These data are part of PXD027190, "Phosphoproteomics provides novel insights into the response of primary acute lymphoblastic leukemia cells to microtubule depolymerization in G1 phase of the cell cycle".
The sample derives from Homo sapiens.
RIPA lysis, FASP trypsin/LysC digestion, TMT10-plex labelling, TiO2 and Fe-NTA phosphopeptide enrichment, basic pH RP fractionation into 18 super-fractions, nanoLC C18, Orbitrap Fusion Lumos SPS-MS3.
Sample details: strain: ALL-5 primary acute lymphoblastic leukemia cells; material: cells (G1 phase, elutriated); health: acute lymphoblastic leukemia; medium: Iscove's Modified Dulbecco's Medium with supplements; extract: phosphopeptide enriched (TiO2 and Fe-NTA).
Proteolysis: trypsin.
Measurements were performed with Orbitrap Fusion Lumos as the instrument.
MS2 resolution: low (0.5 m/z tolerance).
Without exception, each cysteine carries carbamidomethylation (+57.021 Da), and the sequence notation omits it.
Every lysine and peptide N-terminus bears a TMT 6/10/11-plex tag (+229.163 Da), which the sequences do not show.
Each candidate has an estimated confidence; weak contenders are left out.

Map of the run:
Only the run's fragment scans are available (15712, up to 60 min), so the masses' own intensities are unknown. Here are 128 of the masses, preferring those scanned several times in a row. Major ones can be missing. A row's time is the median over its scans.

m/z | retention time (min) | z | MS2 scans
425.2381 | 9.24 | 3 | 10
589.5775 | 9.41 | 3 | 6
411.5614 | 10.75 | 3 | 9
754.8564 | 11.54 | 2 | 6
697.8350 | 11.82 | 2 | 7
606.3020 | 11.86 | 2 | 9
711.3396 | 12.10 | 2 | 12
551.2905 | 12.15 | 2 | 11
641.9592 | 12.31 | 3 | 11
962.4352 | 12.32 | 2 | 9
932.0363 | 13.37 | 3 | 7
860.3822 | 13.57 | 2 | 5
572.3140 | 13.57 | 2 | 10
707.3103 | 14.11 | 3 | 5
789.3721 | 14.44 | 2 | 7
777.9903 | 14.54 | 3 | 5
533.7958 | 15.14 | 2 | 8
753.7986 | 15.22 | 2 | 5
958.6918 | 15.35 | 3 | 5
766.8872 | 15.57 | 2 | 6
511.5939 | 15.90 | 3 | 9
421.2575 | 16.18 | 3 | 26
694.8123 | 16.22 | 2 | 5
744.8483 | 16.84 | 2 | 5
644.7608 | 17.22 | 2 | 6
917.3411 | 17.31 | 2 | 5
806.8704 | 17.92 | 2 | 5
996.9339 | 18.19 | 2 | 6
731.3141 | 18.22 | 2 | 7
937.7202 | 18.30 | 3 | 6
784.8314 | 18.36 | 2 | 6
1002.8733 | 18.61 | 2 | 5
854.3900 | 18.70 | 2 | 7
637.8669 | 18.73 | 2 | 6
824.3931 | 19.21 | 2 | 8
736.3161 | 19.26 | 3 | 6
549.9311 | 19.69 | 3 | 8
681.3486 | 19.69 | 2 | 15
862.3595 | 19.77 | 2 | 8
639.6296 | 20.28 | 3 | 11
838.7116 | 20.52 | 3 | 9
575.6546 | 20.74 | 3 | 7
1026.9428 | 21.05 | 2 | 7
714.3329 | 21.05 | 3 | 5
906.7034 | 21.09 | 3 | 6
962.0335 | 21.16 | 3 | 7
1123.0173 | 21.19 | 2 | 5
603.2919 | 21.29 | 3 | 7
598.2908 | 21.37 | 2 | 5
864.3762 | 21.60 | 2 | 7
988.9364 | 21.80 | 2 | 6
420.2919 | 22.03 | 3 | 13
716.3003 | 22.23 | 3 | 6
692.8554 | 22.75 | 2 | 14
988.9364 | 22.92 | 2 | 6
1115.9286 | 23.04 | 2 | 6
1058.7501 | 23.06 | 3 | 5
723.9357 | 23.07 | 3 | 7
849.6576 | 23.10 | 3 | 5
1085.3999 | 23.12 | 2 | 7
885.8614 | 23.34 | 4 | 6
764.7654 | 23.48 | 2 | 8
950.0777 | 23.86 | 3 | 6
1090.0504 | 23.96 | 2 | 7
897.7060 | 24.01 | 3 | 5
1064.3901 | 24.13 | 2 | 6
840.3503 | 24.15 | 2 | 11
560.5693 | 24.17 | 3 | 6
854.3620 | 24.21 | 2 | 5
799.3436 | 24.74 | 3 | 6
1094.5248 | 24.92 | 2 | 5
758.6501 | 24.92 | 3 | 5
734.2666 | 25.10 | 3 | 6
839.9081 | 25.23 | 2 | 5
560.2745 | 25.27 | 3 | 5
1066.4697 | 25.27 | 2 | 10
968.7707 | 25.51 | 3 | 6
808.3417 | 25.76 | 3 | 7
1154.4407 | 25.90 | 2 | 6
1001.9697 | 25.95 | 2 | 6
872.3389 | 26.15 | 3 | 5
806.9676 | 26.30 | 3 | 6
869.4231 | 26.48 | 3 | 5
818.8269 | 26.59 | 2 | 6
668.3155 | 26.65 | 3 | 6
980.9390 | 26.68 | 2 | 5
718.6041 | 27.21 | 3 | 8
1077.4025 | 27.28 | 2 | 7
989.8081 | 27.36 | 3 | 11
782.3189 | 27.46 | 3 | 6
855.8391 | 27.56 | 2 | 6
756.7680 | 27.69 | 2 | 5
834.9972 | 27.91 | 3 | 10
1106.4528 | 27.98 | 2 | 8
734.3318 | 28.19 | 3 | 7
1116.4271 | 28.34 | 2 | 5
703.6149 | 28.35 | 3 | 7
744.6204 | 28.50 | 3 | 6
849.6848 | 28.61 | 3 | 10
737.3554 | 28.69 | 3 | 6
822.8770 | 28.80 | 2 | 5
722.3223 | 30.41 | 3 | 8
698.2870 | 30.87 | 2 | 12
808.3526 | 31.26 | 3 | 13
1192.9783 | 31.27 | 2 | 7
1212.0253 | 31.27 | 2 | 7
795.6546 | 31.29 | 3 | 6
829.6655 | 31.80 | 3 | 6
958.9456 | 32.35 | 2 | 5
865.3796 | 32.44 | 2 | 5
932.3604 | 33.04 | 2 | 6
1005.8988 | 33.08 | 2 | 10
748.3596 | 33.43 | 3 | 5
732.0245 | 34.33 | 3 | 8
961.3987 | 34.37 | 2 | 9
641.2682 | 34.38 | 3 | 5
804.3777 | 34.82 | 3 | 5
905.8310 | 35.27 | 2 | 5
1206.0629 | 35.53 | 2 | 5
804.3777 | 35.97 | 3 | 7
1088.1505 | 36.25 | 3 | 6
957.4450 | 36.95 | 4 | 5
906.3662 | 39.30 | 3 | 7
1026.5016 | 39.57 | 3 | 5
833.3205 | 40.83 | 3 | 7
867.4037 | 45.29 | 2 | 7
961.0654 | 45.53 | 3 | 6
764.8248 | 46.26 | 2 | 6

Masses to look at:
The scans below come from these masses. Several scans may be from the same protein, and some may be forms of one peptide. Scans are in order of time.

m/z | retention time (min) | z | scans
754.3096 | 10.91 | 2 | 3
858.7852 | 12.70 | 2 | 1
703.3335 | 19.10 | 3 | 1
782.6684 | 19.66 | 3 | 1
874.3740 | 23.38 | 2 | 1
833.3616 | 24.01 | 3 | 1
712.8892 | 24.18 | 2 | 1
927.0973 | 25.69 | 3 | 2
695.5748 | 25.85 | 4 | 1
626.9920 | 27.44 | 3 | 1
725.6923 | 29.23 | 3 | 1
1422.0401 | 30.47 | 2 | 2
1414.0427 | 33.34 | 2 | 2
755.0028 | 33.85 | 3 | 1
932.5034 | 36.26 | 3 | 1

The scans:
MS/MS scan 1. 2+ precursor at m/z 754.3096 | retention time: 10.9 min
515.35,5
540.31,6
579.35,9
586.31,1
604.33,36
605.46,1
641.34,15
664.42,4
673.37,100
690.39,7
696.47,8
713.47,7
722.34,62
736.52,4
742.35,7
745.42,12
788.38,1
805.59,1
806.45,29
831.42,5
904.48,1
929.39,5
Fragment ions: 604.33 = y5, 929.39 = y8, 579.35 = b3, 904.48 = b6, 673.37 = y6-H3PO4, 831.42 = y8-H3PO4, 806.45 = b6-H3PO4, 745.42 = precursor-H2O^2+, 605.46 = y5 isotope
Possible sequences: {"M[+15.9949]SDTGS[+79.9663]PGM[+15.9949]QR": 0.85}

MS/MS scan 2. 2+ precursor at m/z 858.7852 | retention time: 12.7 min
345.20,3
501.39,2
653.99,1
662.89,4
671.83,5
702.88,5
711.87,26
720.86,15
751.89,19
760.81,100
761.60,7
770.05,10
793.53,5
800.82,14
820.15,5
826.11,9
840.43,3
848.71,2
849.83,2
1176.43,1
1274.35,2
Fragment ions: none
Possible sequences: none found

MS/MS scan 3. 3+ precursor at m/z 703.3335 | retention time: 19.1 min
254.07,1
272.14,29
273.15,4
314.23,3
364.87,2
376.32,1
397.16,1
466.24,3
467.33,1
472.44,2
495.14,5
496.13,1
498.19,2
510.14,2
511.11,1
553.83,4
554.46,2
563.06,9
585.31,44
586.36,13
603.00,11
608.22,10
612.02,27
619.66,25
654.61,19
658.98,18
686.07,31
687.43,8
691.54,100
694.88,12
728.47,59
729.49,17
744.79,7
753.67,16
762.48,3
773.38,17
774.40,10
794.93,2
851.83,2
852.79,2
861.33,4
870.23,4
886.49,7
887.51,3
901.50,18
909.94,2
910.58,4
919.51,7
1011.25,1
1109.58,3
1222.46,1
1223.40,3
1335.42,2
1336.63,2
Fragment ions: 272.14 = y2, 585.31 = y5, 773.38 = y7, 886.49 = y8, 472.44 = b2, 728.47 = b4, 1222.46 = b8, 612.02 = b8^2+, 861.33 = b13^2+, 563.06 = b8-H3PO4^2+, 603.00 = b8-H2O^2+, 619.66 = b9-H3PO4^2+, 870.23 = b14-H3PO4^2+, 909.94 = b14-H2O^2+, 586.36 = y5 isotope, 729.49 = b4 isotope, 774.40 = y7 isotope, 887.51 = y8 isotope
Possible sequences: {"NQQQPS[+79.9663]TELSTPTDPR": 0.80, "NQQQPST[+79.9663]ELSTPTDPR": 0.10}

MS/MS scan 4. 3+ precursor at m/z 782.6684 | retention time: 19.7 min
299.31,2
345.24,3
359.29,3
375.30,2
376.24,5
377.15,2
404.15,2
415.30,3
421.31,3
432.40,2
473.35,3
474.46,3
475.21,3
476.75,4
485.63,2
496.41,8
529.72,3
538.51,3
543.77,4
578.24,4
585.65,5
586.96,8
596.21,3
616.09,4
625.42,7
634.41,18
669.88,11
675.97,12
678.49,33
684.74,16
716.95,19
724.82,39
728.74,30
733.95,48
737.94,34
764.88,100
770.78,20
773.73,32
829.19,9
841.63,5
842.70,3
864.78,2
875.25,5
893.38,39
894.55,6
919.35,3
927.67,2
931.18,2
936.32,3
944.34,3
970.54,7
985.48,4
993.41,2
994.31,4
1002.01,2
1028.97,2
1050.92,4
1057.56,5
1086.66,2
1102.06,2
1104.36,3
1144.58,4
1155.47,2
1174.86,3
Fragment ions: 359.29 = y3, 496.41 = y4, 625.42 = y5, 1155.47 = y9, 770.78 = y13^2+, 345.24 = b1, 473.35 = b2, 893.38 = b6, 841.63 = y7-H3PO4, 421.31 = y7-H3PO4^2+, 970.54 = y8-H3PO4, 1057.56 = y9-H3PO4, 1144.58 = y10-H3PO4, 669.88 = y11-H2O^2+, 678.49 = y12-H3PO4^2+ or y11^2+, 842.70 = y7-H3PO4 isotope, 894.55 = b6 isotope
Possible sequences: {"DQM[+15.9949]EGSPNSSES[+79.9663]FEHIAR": 0.90, "DQM[+15.9949]EGSPNSS[+79.9663]ESFEHIAR": 0.05}

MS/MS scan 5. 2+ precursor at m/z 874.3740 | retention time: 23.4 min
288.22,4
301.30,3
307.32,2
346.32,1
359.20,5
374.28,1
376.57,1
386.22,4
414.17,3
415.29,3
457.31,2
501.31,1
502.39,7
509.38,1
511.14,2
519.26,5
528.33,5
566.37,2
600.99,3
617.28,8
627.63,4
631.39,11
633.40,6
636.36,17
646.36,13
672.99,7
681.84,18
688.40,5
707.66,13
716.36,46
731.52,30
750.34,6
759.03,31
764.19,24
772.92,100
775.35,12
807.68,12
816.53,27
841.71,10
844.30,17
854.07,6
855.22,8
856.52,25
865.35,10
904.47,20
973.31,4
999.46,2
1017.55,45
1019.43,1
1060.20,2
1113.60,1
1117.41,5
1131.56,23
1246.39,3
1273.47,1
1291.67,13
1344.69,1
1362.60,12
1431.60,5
Fragment ions: 386.22 = y3, 457.31 = y4, 617.28 = y5, 844.30 = y7, 973.31 = y8, 1117.41 = y10, 1246.39 = y11, 374.28 = b2, 502.39 = b3, 631.39 = b4, 688.40 = b5, 775.35 = b6, 904.47 = b7, 1017.55 = b8, 1131.56 = b9, 1291.67 = b10, 1362.60 = b11, 288.22 = y3-H3PO4, 359.20 = y4-H3PO4, 519.26 = y5-H3PO4, 633.40 = y6-H3PO4, 1019.43 = y10-H3PO4, 999.46 = b8-H2O, 1113.60 = b9-H2O, 1344.69 = b11-H2O, 1431.60 = b12-H2O, 346.32 = a2, 865.35 = precursor-H2O^2+
Possible sequences: {"GSQEGSELNCASLS[+79.9663]": 0.50, "GSQEGSELNCAS[+79.9663]LS": 0.45}

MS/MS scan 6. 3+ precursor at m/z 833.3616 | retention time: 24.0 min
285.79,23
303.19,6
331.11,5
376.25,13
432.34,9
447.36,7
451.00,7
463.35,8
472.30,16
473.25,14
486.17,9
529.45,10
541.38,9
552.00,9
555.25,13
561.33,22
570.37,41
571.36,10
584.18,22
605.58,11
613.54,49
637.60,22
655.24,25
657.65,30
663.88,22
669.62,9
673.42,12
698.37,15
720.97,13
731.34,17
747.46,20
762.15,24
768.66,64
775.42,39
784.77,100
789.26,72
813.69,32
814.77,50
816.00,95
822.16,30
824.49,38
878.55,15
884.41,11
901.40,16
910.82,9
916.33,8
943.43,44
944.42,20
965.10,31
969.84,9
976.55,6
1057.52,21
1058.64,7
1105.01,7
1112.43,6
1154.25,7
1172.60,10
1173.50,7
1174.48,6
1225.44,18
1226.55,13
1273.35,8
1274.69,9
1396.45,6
Fragment ions: 303.19 = y3, 432.34 = y4, 561.33 = y5, 731.34 = y7, 943.43 = y9, 472.30 = y9^2+, 1057.52 = y10, 529.45 = y10^2+, 1172.60 = y11, 637.60 = y12^2+, 901.40 = b5, 1112.43 = b7, 1225.44 = b8, 613.54 = b8^2+, 969.84 = b15^2+, 884.41 = b13^2+ or b5-NH3, 944.42 = y9 isotope, 1058.64 = y10 isotope, 1173.50 = y11 isotope, 1226.55 = b8 isotope
Possible sequences: {"QCSS[+79.9663]EPNITDNPDGLEEGAR": 0.60, "QCS[+79.9663]SEPNITDNPDGLEEGAR": 0.40}

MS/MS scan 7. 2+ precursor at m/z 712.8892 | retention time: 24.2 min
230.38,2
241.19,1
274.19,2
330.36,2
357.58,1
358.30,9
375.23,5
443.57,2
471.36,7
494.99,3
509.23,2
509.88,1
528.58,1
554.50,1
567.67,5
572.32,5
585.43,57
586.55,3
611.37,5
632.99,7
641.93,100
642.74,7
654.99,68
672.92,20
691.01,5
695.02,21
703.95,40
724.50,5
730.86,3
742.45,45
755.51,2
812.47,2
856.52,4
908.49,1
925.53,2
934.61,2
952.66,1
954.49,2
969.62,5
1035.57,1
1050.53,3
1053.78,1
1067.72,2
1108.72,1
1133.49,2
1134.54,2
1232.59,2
Fragment ions: 274.19 = y2, 375.23 = y3, 585.43 = y5, 358.30 = b1, 572.32 = b3, 755.51 = y7-H3PO4, 856.52 = y8-H3PO4, 969.62 = y9-H3PO4, 742.45 = b5-H3PO4, 952.66 = b7-H3PO4, 1232.59 = b9-H2O, 812.47 = a5, 703.95 = precursor-H2O^2+, 586.55 = y5 isotope
Possible sequences: {"QITTS[+79.9663]PITVR": 0.98}

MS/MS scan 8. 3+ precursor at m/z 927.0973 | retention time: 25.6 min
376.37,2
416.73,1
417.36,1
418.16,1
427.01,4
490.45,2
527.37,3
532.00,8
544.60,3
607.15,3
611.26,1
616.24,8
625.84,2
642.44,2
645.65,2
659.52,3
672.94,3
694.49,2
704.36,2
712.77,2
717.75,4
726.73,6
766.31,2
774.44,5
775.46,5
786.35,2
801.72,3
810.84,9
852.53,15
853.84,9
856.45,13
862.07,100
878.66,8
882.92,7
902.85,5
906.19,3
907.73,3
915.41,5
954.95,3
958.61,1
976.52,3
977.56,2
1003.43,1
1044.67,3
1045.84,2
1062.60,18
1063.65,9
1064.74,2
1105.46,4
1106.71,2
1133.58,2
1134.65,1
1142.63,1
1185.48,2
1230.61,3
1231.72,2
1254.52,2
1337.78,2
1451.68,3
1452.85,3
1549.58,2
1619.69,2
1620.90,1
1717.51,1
Fragment ions: 527.37 = y4, 852.53 = y7, 427.01 = y7^2+, 1062.60 = y9, 532.00 = y9^2+, 1230.61 = y11, 616.24 = y11^2+, 672.94 = y12^2+, 659.52 = b4, 774.44 = b5, 976.52 = b7, 1105.46 = b8, 1044.67 = y9-H2O, 853.84 = y15-H3PO4^2+, 1451.68 = b11-H3PO4, 1619.69 = b13-H3PO4, 810.84 = b13-H3PO4^2+, 915.41 = b15-H3PO4^2+, 977.56 = b7 isotope, 1045.84 = y9-H2O isotope, 1063.65 = y9 isotope, 1231.72 = y11 isotope, 1452.85 = b11-H3PO4 isotope
Possible sequences: {"STLQDSDEYS[+79.9663]NPAPLPLDQHSR": 0.70, "STLQDS[+79.9663]DEYSNPAPLPLDQHSR": 0.25}

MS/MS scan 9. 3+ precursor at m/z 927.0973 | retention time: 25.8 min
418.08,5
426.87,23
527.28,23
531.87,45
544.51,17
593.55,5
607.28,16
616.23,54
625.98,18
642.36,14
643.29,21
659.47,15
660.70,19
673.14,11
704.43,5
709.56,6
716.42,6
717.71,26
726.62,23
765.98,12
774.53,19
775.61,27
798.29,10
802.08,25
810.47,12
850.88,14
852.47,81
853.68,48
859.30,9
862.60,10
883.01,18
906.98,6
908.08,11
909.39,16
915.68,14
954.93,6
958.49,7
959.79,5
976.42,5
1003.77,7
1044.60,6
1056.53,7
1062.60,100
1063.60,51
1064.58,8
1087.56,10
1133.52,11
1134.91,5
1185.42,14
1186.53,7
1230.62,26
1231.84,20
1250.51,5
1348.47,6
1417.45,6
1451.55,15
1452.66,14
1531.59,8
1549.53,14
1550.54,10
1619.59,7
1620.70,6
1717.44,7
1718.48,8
Fragment ions: 527.28 = y4, 642.36 = y5, 852.47 = y7, 426.87 = y7^2+, 1062.60 = y9, 531.87 = y9^2+, 1133.52 = y10, 1230.62 = y11, 616.23 = y11^2+, 673.14 = y12^2+, 716.42 = y13^2+, 798.29 = y14^2+, 862.60 = y15^2+, 659.47 = b4, 774.53 = b5, 1056.53 = b7, 1185.42 = b8, 1348.47 = b9, 1549.53 = b11, 775.61 = b11^2+, 908.08 = b14^2+, 1044.60 = y9-H2O, 958.49 = b7-H3PO4, 1087.56 = b8-H3PO4, 625.98 = b9-H3PO4^2+, 1531.59 = b11-H2O, 726.62 = b11-H3PO4^2+, 810.47 = b13-H3PO4^2+, 915.68 = b15-H3PO4^2+, 859.30 = b13^2+ or b14-H3PO4^2+, 1063.60 = y9 isotope, 1186.53 = b8 isotope, 1550.54 = b11 isotope
Possible sequences: {"STLQDS[+79.9663]DEYSNPAPLPLDQHSR": 0.98}

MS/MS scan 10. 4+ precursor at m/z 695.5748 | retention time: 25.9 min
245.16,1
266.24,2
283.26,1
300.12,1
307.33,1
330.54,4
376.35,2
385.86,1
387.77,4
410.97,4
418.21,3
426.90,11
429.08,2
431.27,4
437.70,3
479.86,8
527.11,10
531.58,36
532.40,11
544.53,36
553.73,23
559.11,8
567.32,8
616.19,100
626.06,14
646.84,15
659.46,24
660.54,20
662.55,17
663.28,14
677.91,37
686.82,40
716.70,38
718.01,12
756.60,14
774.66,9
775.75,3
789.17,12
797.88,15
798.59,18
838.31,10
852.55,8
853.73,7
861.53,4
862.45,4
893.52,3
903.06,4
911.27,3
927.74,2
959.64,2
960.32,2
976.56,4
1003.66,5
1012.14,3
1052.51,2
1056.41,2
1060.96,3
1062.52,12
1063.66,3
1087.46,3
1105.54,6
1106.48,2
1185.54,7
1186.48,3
Same neutral mass as scan 9, in a different charge state and at about the same time. A modification may sit on another residue here, which would move the fragments between the two sites. The peaks in common include scan 9's b4, y4, y7, y7^2+, y9 and y11^2+.
Fragment ions: 527.11 = y4, 852.55 = y7, 426.90 = y7^2+, 1062.52 = y9, 616.19 = y11^2+, 756.60 = y13^2+, 838.31 = y14^2+, 960.32 = y16^2+, 1003.66 = y17^2+, 418.21 = b2, 531.58 = b3, 659.46 = b4, 861.53 = b6, 976.56 = b7, 1105.54 = b8, 893.52 = y15-H2O^2+, 911.27 = y16-H3PO4^2+, 1012.14 = y18-H3PO4^2+, 532.40 = b3 isotope, 1063.66 = y9 isotope, 1106.48 = b8 isotope
Possible sequences: {"STLQDSDEYS[+79.9663]NPAPLPLDQHSR": 0.50, "STLQDS[+79.9663]DEYSNPAPLPLDQHSR": 0.30, "STLQDSDEY[+79.9663]SNPAPLPLDQHSR": 0.15}

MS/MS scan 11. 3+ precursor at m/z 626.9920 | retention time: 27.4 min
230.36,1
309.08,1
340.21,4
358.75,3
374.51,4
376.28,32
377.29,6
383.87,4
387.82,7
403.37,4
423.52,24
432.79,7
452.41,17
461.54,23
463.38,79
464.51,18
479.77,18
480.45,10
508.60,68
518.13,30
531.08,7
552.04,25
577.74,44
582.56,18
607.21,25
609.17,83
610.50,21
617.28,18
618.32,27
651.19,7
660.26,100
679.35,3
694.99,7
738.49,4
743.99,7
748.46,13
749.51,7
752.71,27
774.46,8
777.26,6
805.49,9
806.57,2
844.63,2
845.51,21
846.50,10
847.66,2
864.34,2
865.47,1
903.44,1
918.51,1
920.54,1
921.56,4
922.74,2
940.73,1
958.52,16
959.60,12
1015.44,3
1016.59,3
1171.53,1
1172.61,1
Fragment ions: 376.28 = y1, 463.38 = y2, 610.50 = y3, 864.34 = y5, 432.79 = y5^2+, 921.56 = y6, 461.54 = y6^2+, 518.13 = y7^2+, 774.46 = b5, 845.51 = b6, 423.52 = b6^2+, 958.52 = b7, 479.77 = b7^2+, 508.60 = b8^2+, 552.04 = b9^2+, 679.35 = y4-H3PO4, 340.21 = y4-H3PO4^2+, 383.87 = y5-H3PO4^2+, 452.41 = y6-H2O^2+, 660.26 = b11-H3PO4^2+, 752.71 = b12^2+ or y12-NH3^2+, 377.29 = y1 isotope, 464.51 = y2 isotope, 846.50 = b6 isotope, 865.47 = y5 isotope, 922.74 = y6 isotope, 959.60 = b7 isotope
Possible sequences: {"ETSNIALGSS[+79.9663]FSK": 0.95}

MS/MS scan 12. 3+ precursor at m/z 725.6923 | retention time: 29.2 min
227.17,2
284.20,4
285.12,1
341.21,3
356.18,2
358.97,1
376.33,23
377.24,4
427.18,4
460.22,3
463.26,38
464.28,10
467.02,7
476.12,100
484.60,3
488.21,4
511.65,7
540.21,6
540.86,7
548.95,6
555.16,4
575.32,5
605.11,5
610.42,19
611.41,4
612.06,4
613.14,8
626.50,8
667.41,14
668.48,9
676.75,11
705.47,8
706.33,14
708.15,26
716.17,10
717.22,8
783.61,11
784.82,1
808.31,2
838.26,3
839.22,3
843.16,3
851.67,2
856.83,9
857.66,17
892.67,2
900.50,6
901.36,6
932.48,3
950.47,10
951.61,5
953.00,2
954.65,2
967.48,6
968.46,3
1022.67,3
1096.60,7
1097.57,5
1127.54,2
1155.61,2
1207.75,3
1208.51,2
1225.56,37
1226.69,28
Fragment ions: 376.33 = y1, 463.26 = y2, 610.42 = y3, 667.41 = y4, 476.12 = y7^2+, 967.48 = b6, 1096.60 = b7, 548.95 = b7^2+, 1225.56 = b8, 783.61 = b12^2+, 856.83 = b13^2+, 900.50 = b14^2+, 932.48 = y7-H2O, 626.50 = b4-H3PO4, 1127.54 = b8-H3PO4, 851.67 = b14-H3PO4^2+, 613.14 = b8^2+ or b9-H3PO4^2+, 950.47 = y7 or b6-NH3, 377.24 = y1 isotope, 464.28 = y2 isotope, 968.46 = b6 isotope, 1097.57 = b7 isotope, 1226.69 = b8 isotope
Possible sequences: {"TLS[+79.9663]INEEEPEGGFSK": 0.80, "T[+79.9663]LSINEEEPEGGFSK": 0.15}

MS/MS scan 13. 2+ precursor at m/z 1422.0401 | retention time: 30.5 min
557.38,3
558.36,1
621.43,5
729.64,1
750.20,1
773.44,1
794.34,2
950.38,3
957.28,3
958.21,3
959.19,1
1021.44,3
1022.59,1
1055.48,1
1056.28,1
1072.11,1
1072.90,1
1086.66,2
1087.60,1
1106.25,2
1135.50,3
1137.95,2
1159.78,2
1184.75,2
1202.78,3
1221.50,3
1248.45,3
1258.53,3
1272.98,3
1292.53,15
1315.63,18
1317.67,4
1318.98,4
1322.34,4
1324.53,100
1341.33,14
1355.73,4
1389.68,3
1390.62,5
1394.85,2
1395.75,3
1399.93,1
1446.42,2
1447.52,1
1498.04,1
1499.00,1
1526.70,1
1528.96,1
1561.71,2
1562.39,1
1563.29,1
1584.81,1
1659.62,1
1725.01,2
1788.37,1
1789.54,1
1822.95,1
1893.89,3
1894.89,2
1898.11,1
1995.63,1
Fragment ions: 621.43 = b3, 950.38 = b6, 1021.44 = b7, 1135.50 = b8, 1248.45 = b9, 794.34 = y6-H3PO4, 957.28 = y7-H3PO4, 1086.66 = y8-H3PO4, 1317.67 = b10-H3PO4, 1561.71 = b12-H3PO4, 1022.59 = b7 isotope, 1087.60 = y8-H3PO4 isotope
Possible sequences: {"EM[+15.9949]DESLANLS[+79.9663]EDEYYS[+79.9663]EEER": 0.90}

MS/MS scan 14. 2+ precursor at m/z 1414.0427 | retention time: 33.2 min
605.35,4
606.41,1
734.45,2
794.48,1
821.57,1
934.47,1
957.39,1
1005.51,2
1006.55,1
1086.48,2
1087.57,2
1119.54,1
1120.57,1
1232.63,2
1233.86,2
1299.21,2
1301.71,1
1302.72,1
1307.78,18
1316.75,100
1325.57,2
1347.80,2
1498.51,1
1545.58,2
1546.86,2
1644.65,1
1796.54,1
Relative to scan 13, this peptide measures about 15.99 Da lighter. Shifted by that mass: scan 13's b3 to 605.35, b6 to 934.47, b7 to 1005.51, b8 to 1119.54, b9 to 1232.63.
Fragment ions: 605.35 = b3, 934.47 = b6, 1005.51 = b7, 1119.54 = b8, 1232.63 = b9, 957.39 = y7-H3PO4, 1086.48 = y8-H3PO4, 1301.71 = b10-H3PO4, 606.41 = b3 isotope, 1006.55 = b7 isotope, 1087.57 = y8-H3PO4 isotope, 1302.72 = b10-H3PO4 isotope
Possible sequences: {"EMDESLANLS[+79.9663]EDEYYS[+79.9663]EEER": 0.90}

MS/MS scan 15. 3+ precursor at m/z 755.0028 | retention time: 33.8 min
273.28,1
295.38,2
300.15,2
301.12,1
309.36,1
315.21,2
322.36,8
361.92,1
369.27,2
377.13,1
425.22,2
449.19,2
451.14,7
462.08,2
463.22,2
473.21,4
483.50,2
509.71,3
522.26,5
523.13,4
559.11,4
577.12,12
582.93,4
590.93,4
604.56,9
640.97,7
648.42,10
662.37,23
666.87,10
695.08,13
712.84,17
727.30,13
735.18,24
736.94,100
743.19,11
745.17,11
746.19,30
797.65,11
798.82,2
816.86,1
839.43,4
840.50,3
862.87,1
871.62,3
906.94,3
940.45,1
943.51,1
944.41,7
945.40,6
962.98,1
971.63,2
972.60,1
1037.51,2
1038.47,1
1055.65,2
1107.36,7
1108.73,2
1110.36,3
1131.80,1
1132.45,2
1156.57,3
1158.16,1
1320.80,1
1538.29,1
Fragment ions: 322.36 = y2, 451.14 = y3, 522.26 = y4, 839.43 = y7, 940.45 = y8, 1055.65 = y9, 1156.57 = y10, 944.41 = b6, 1107.36 = b7, 604.56 = b8^2+, 662.37 = b9^2+, 712.84 = b10^2+, 871.62 = b13^2+, 906.94 = b14^2+, 971.63 = b15^2+, 797.65 = b12^2+ or b5
Possible sequences: {"TQS[+79.9663]GNFYTDTLGM[+15.9949]AEFR": 0.50, "T[+79.9663]QSGNFYTDTLGM[+15.9949]AEFR": 0.20, "TQSGNFY[+79.9663]TDTLGM[+15.9949]AEFR": 0.20}

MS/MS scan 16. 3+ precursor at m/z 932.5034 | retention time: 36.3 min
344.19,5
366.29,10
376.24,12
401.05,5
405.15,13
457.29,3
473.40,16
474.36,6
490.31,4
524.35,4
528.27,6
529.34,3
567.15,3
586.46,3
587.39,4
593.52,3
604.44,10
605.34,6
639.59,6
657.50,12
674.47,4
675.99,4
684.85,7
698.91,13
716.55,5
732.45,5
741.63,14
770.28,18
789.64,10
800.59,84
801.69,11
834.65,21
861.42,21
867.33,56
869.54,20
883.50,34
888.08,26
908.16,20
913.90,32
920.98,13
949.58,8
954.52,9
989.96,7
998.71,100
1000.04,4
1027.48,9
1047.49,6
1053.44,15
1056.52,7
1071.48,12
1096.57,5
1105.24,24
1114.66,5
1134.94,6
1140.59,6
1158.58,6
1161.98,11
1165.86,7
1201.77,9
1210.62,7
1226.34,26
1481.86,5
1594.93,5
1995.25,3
Fragment ions: 376.24 = y1, 490.31 = y2, 604.44 = y3, 800.59 = y5, 401.05 = y5^2+, 913.90 = y6, 457.29 = y6^2+, 1027.48 = y7, 1114.66 = y8, 1201.77 = y9, 1071.48 = b8, 1158.58 = b9, 684.85 = b11^2+, 1481.86 = b12, 741.63 = b12^2+, 1594.93 = b13, 998.71 = b17^2+, 1210.62 = b21^2+, 473.40 = y2-NH3, 586.46 = y3-H2O, 587.39 = y3-NH3, 1134.94 = y20-H3PO4^2+, 867.33 = b6-H2O, 954.52 = b7-H2O, 1053.44 = b8-H2O, 1140.59 = b9-H2O, 675.99 = b11-H2O^2+, 732.45 = b12-H2O^2+, 949.58 = b17-H3PO4^2+, 1995.25 = b18-H3PO4, 1161.98 = b21-H3PO4^2+, 474.36 = y2-NH3 isotope, 801.69 = y5 isotope
Possible sequences: {"LSNS[+79.9663]SSSVSPLILSSNLPVNNK": 0.30, "LSNSS[+79.9663]SSVSPLILSSNLPVNNK": 0.25, "LS[+79.9663]NSSSSVSPLILSSNLPVNNK": 0.25, "LSNSSS[+79.9663]SVSPLILSSNLPVNNK": 0.15}

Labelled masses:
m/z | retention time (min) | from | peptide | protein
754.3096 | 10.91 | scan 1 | M[+15.9949]SDTGS[+79.9663]PGM[+15.9949]QR | KIF1B
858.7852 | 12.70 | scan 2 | not assigned | -
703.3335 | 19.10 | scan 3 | NQQQPS[+79.9663]TELSTPTDPR (site uncertain) | ZC3H6
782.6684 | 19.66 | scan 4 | DQM[+15.9949]EGSPNSSES[+79.9663]FEHIAR (site uncertain) | PRRC2C
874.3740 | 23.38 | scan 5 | GSQEGSELNCASLS[+79.9663] (site uncertain) | PRR5L
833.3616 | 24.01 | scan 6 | QCSS[+79.9663]EPNITDNPDGLEEGAR (site uncertain) | PRR5L
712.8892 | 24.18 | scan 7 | QITTS[+79.9663]PITVR | LATS1
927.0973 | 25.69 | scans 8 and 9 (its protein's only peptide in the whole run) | STLQDS[+79.9663]DEYSNPAPLPLDQHSR | LPXN (rests on one peptide)
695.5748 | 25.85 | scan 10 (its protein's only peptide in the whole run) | STLQDSDEYS[+79.9663]NPAPLPLDQHSR (site uncertain) | LPXN (rests on one peptide)
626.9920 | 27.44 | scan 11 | ETSNIALGSS[+79.9663]FSK | ZC3H6
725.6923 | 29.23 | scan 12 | TLS[+79.9663]INEEEPEGGFSK (site uncertain) | PPFIBP2
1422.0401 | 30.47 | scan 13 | EM[+15.9949]DESLANLS[+79.9663]EDEYYS[+79.9663]EEER | KDM1A
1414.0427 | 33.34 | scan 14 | EMDESLANLS[+79.9663]EDEYYS[+79.9663]EEER | KDM1A
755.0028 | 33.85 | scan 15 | TQS[+79.9663]GNFYTDTLGM[+15.9949]AEFR (site uncertain) | PPFIBP2
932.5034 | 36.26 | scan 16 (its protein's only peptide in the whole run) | LSNS[+79.9663]SSSVSPLILSSNLPVNNK (site uncertain) | C2orf49 (rests on one peptide)

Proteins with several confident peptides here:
- Scans 3 and 11: 2 peptides of Zinc finger CCCH domain-containing protein 6 (ZC3H6, P61129). These scans cover residues 179-191 and 729-744 of its 1189 residues.
- Scans 5 and 6: 2 peptides of Proline-rich protein 5-like (PRR5L, Q6MZQ0). These scans cover residues 335-368 of its 368 residues.
- Scans 12 and 15: 2 peptides of Liprin-beta-2 (PPFIBP2, Q8ND30). These scans cover residues 327-341 and 510-526 of its 876 residues.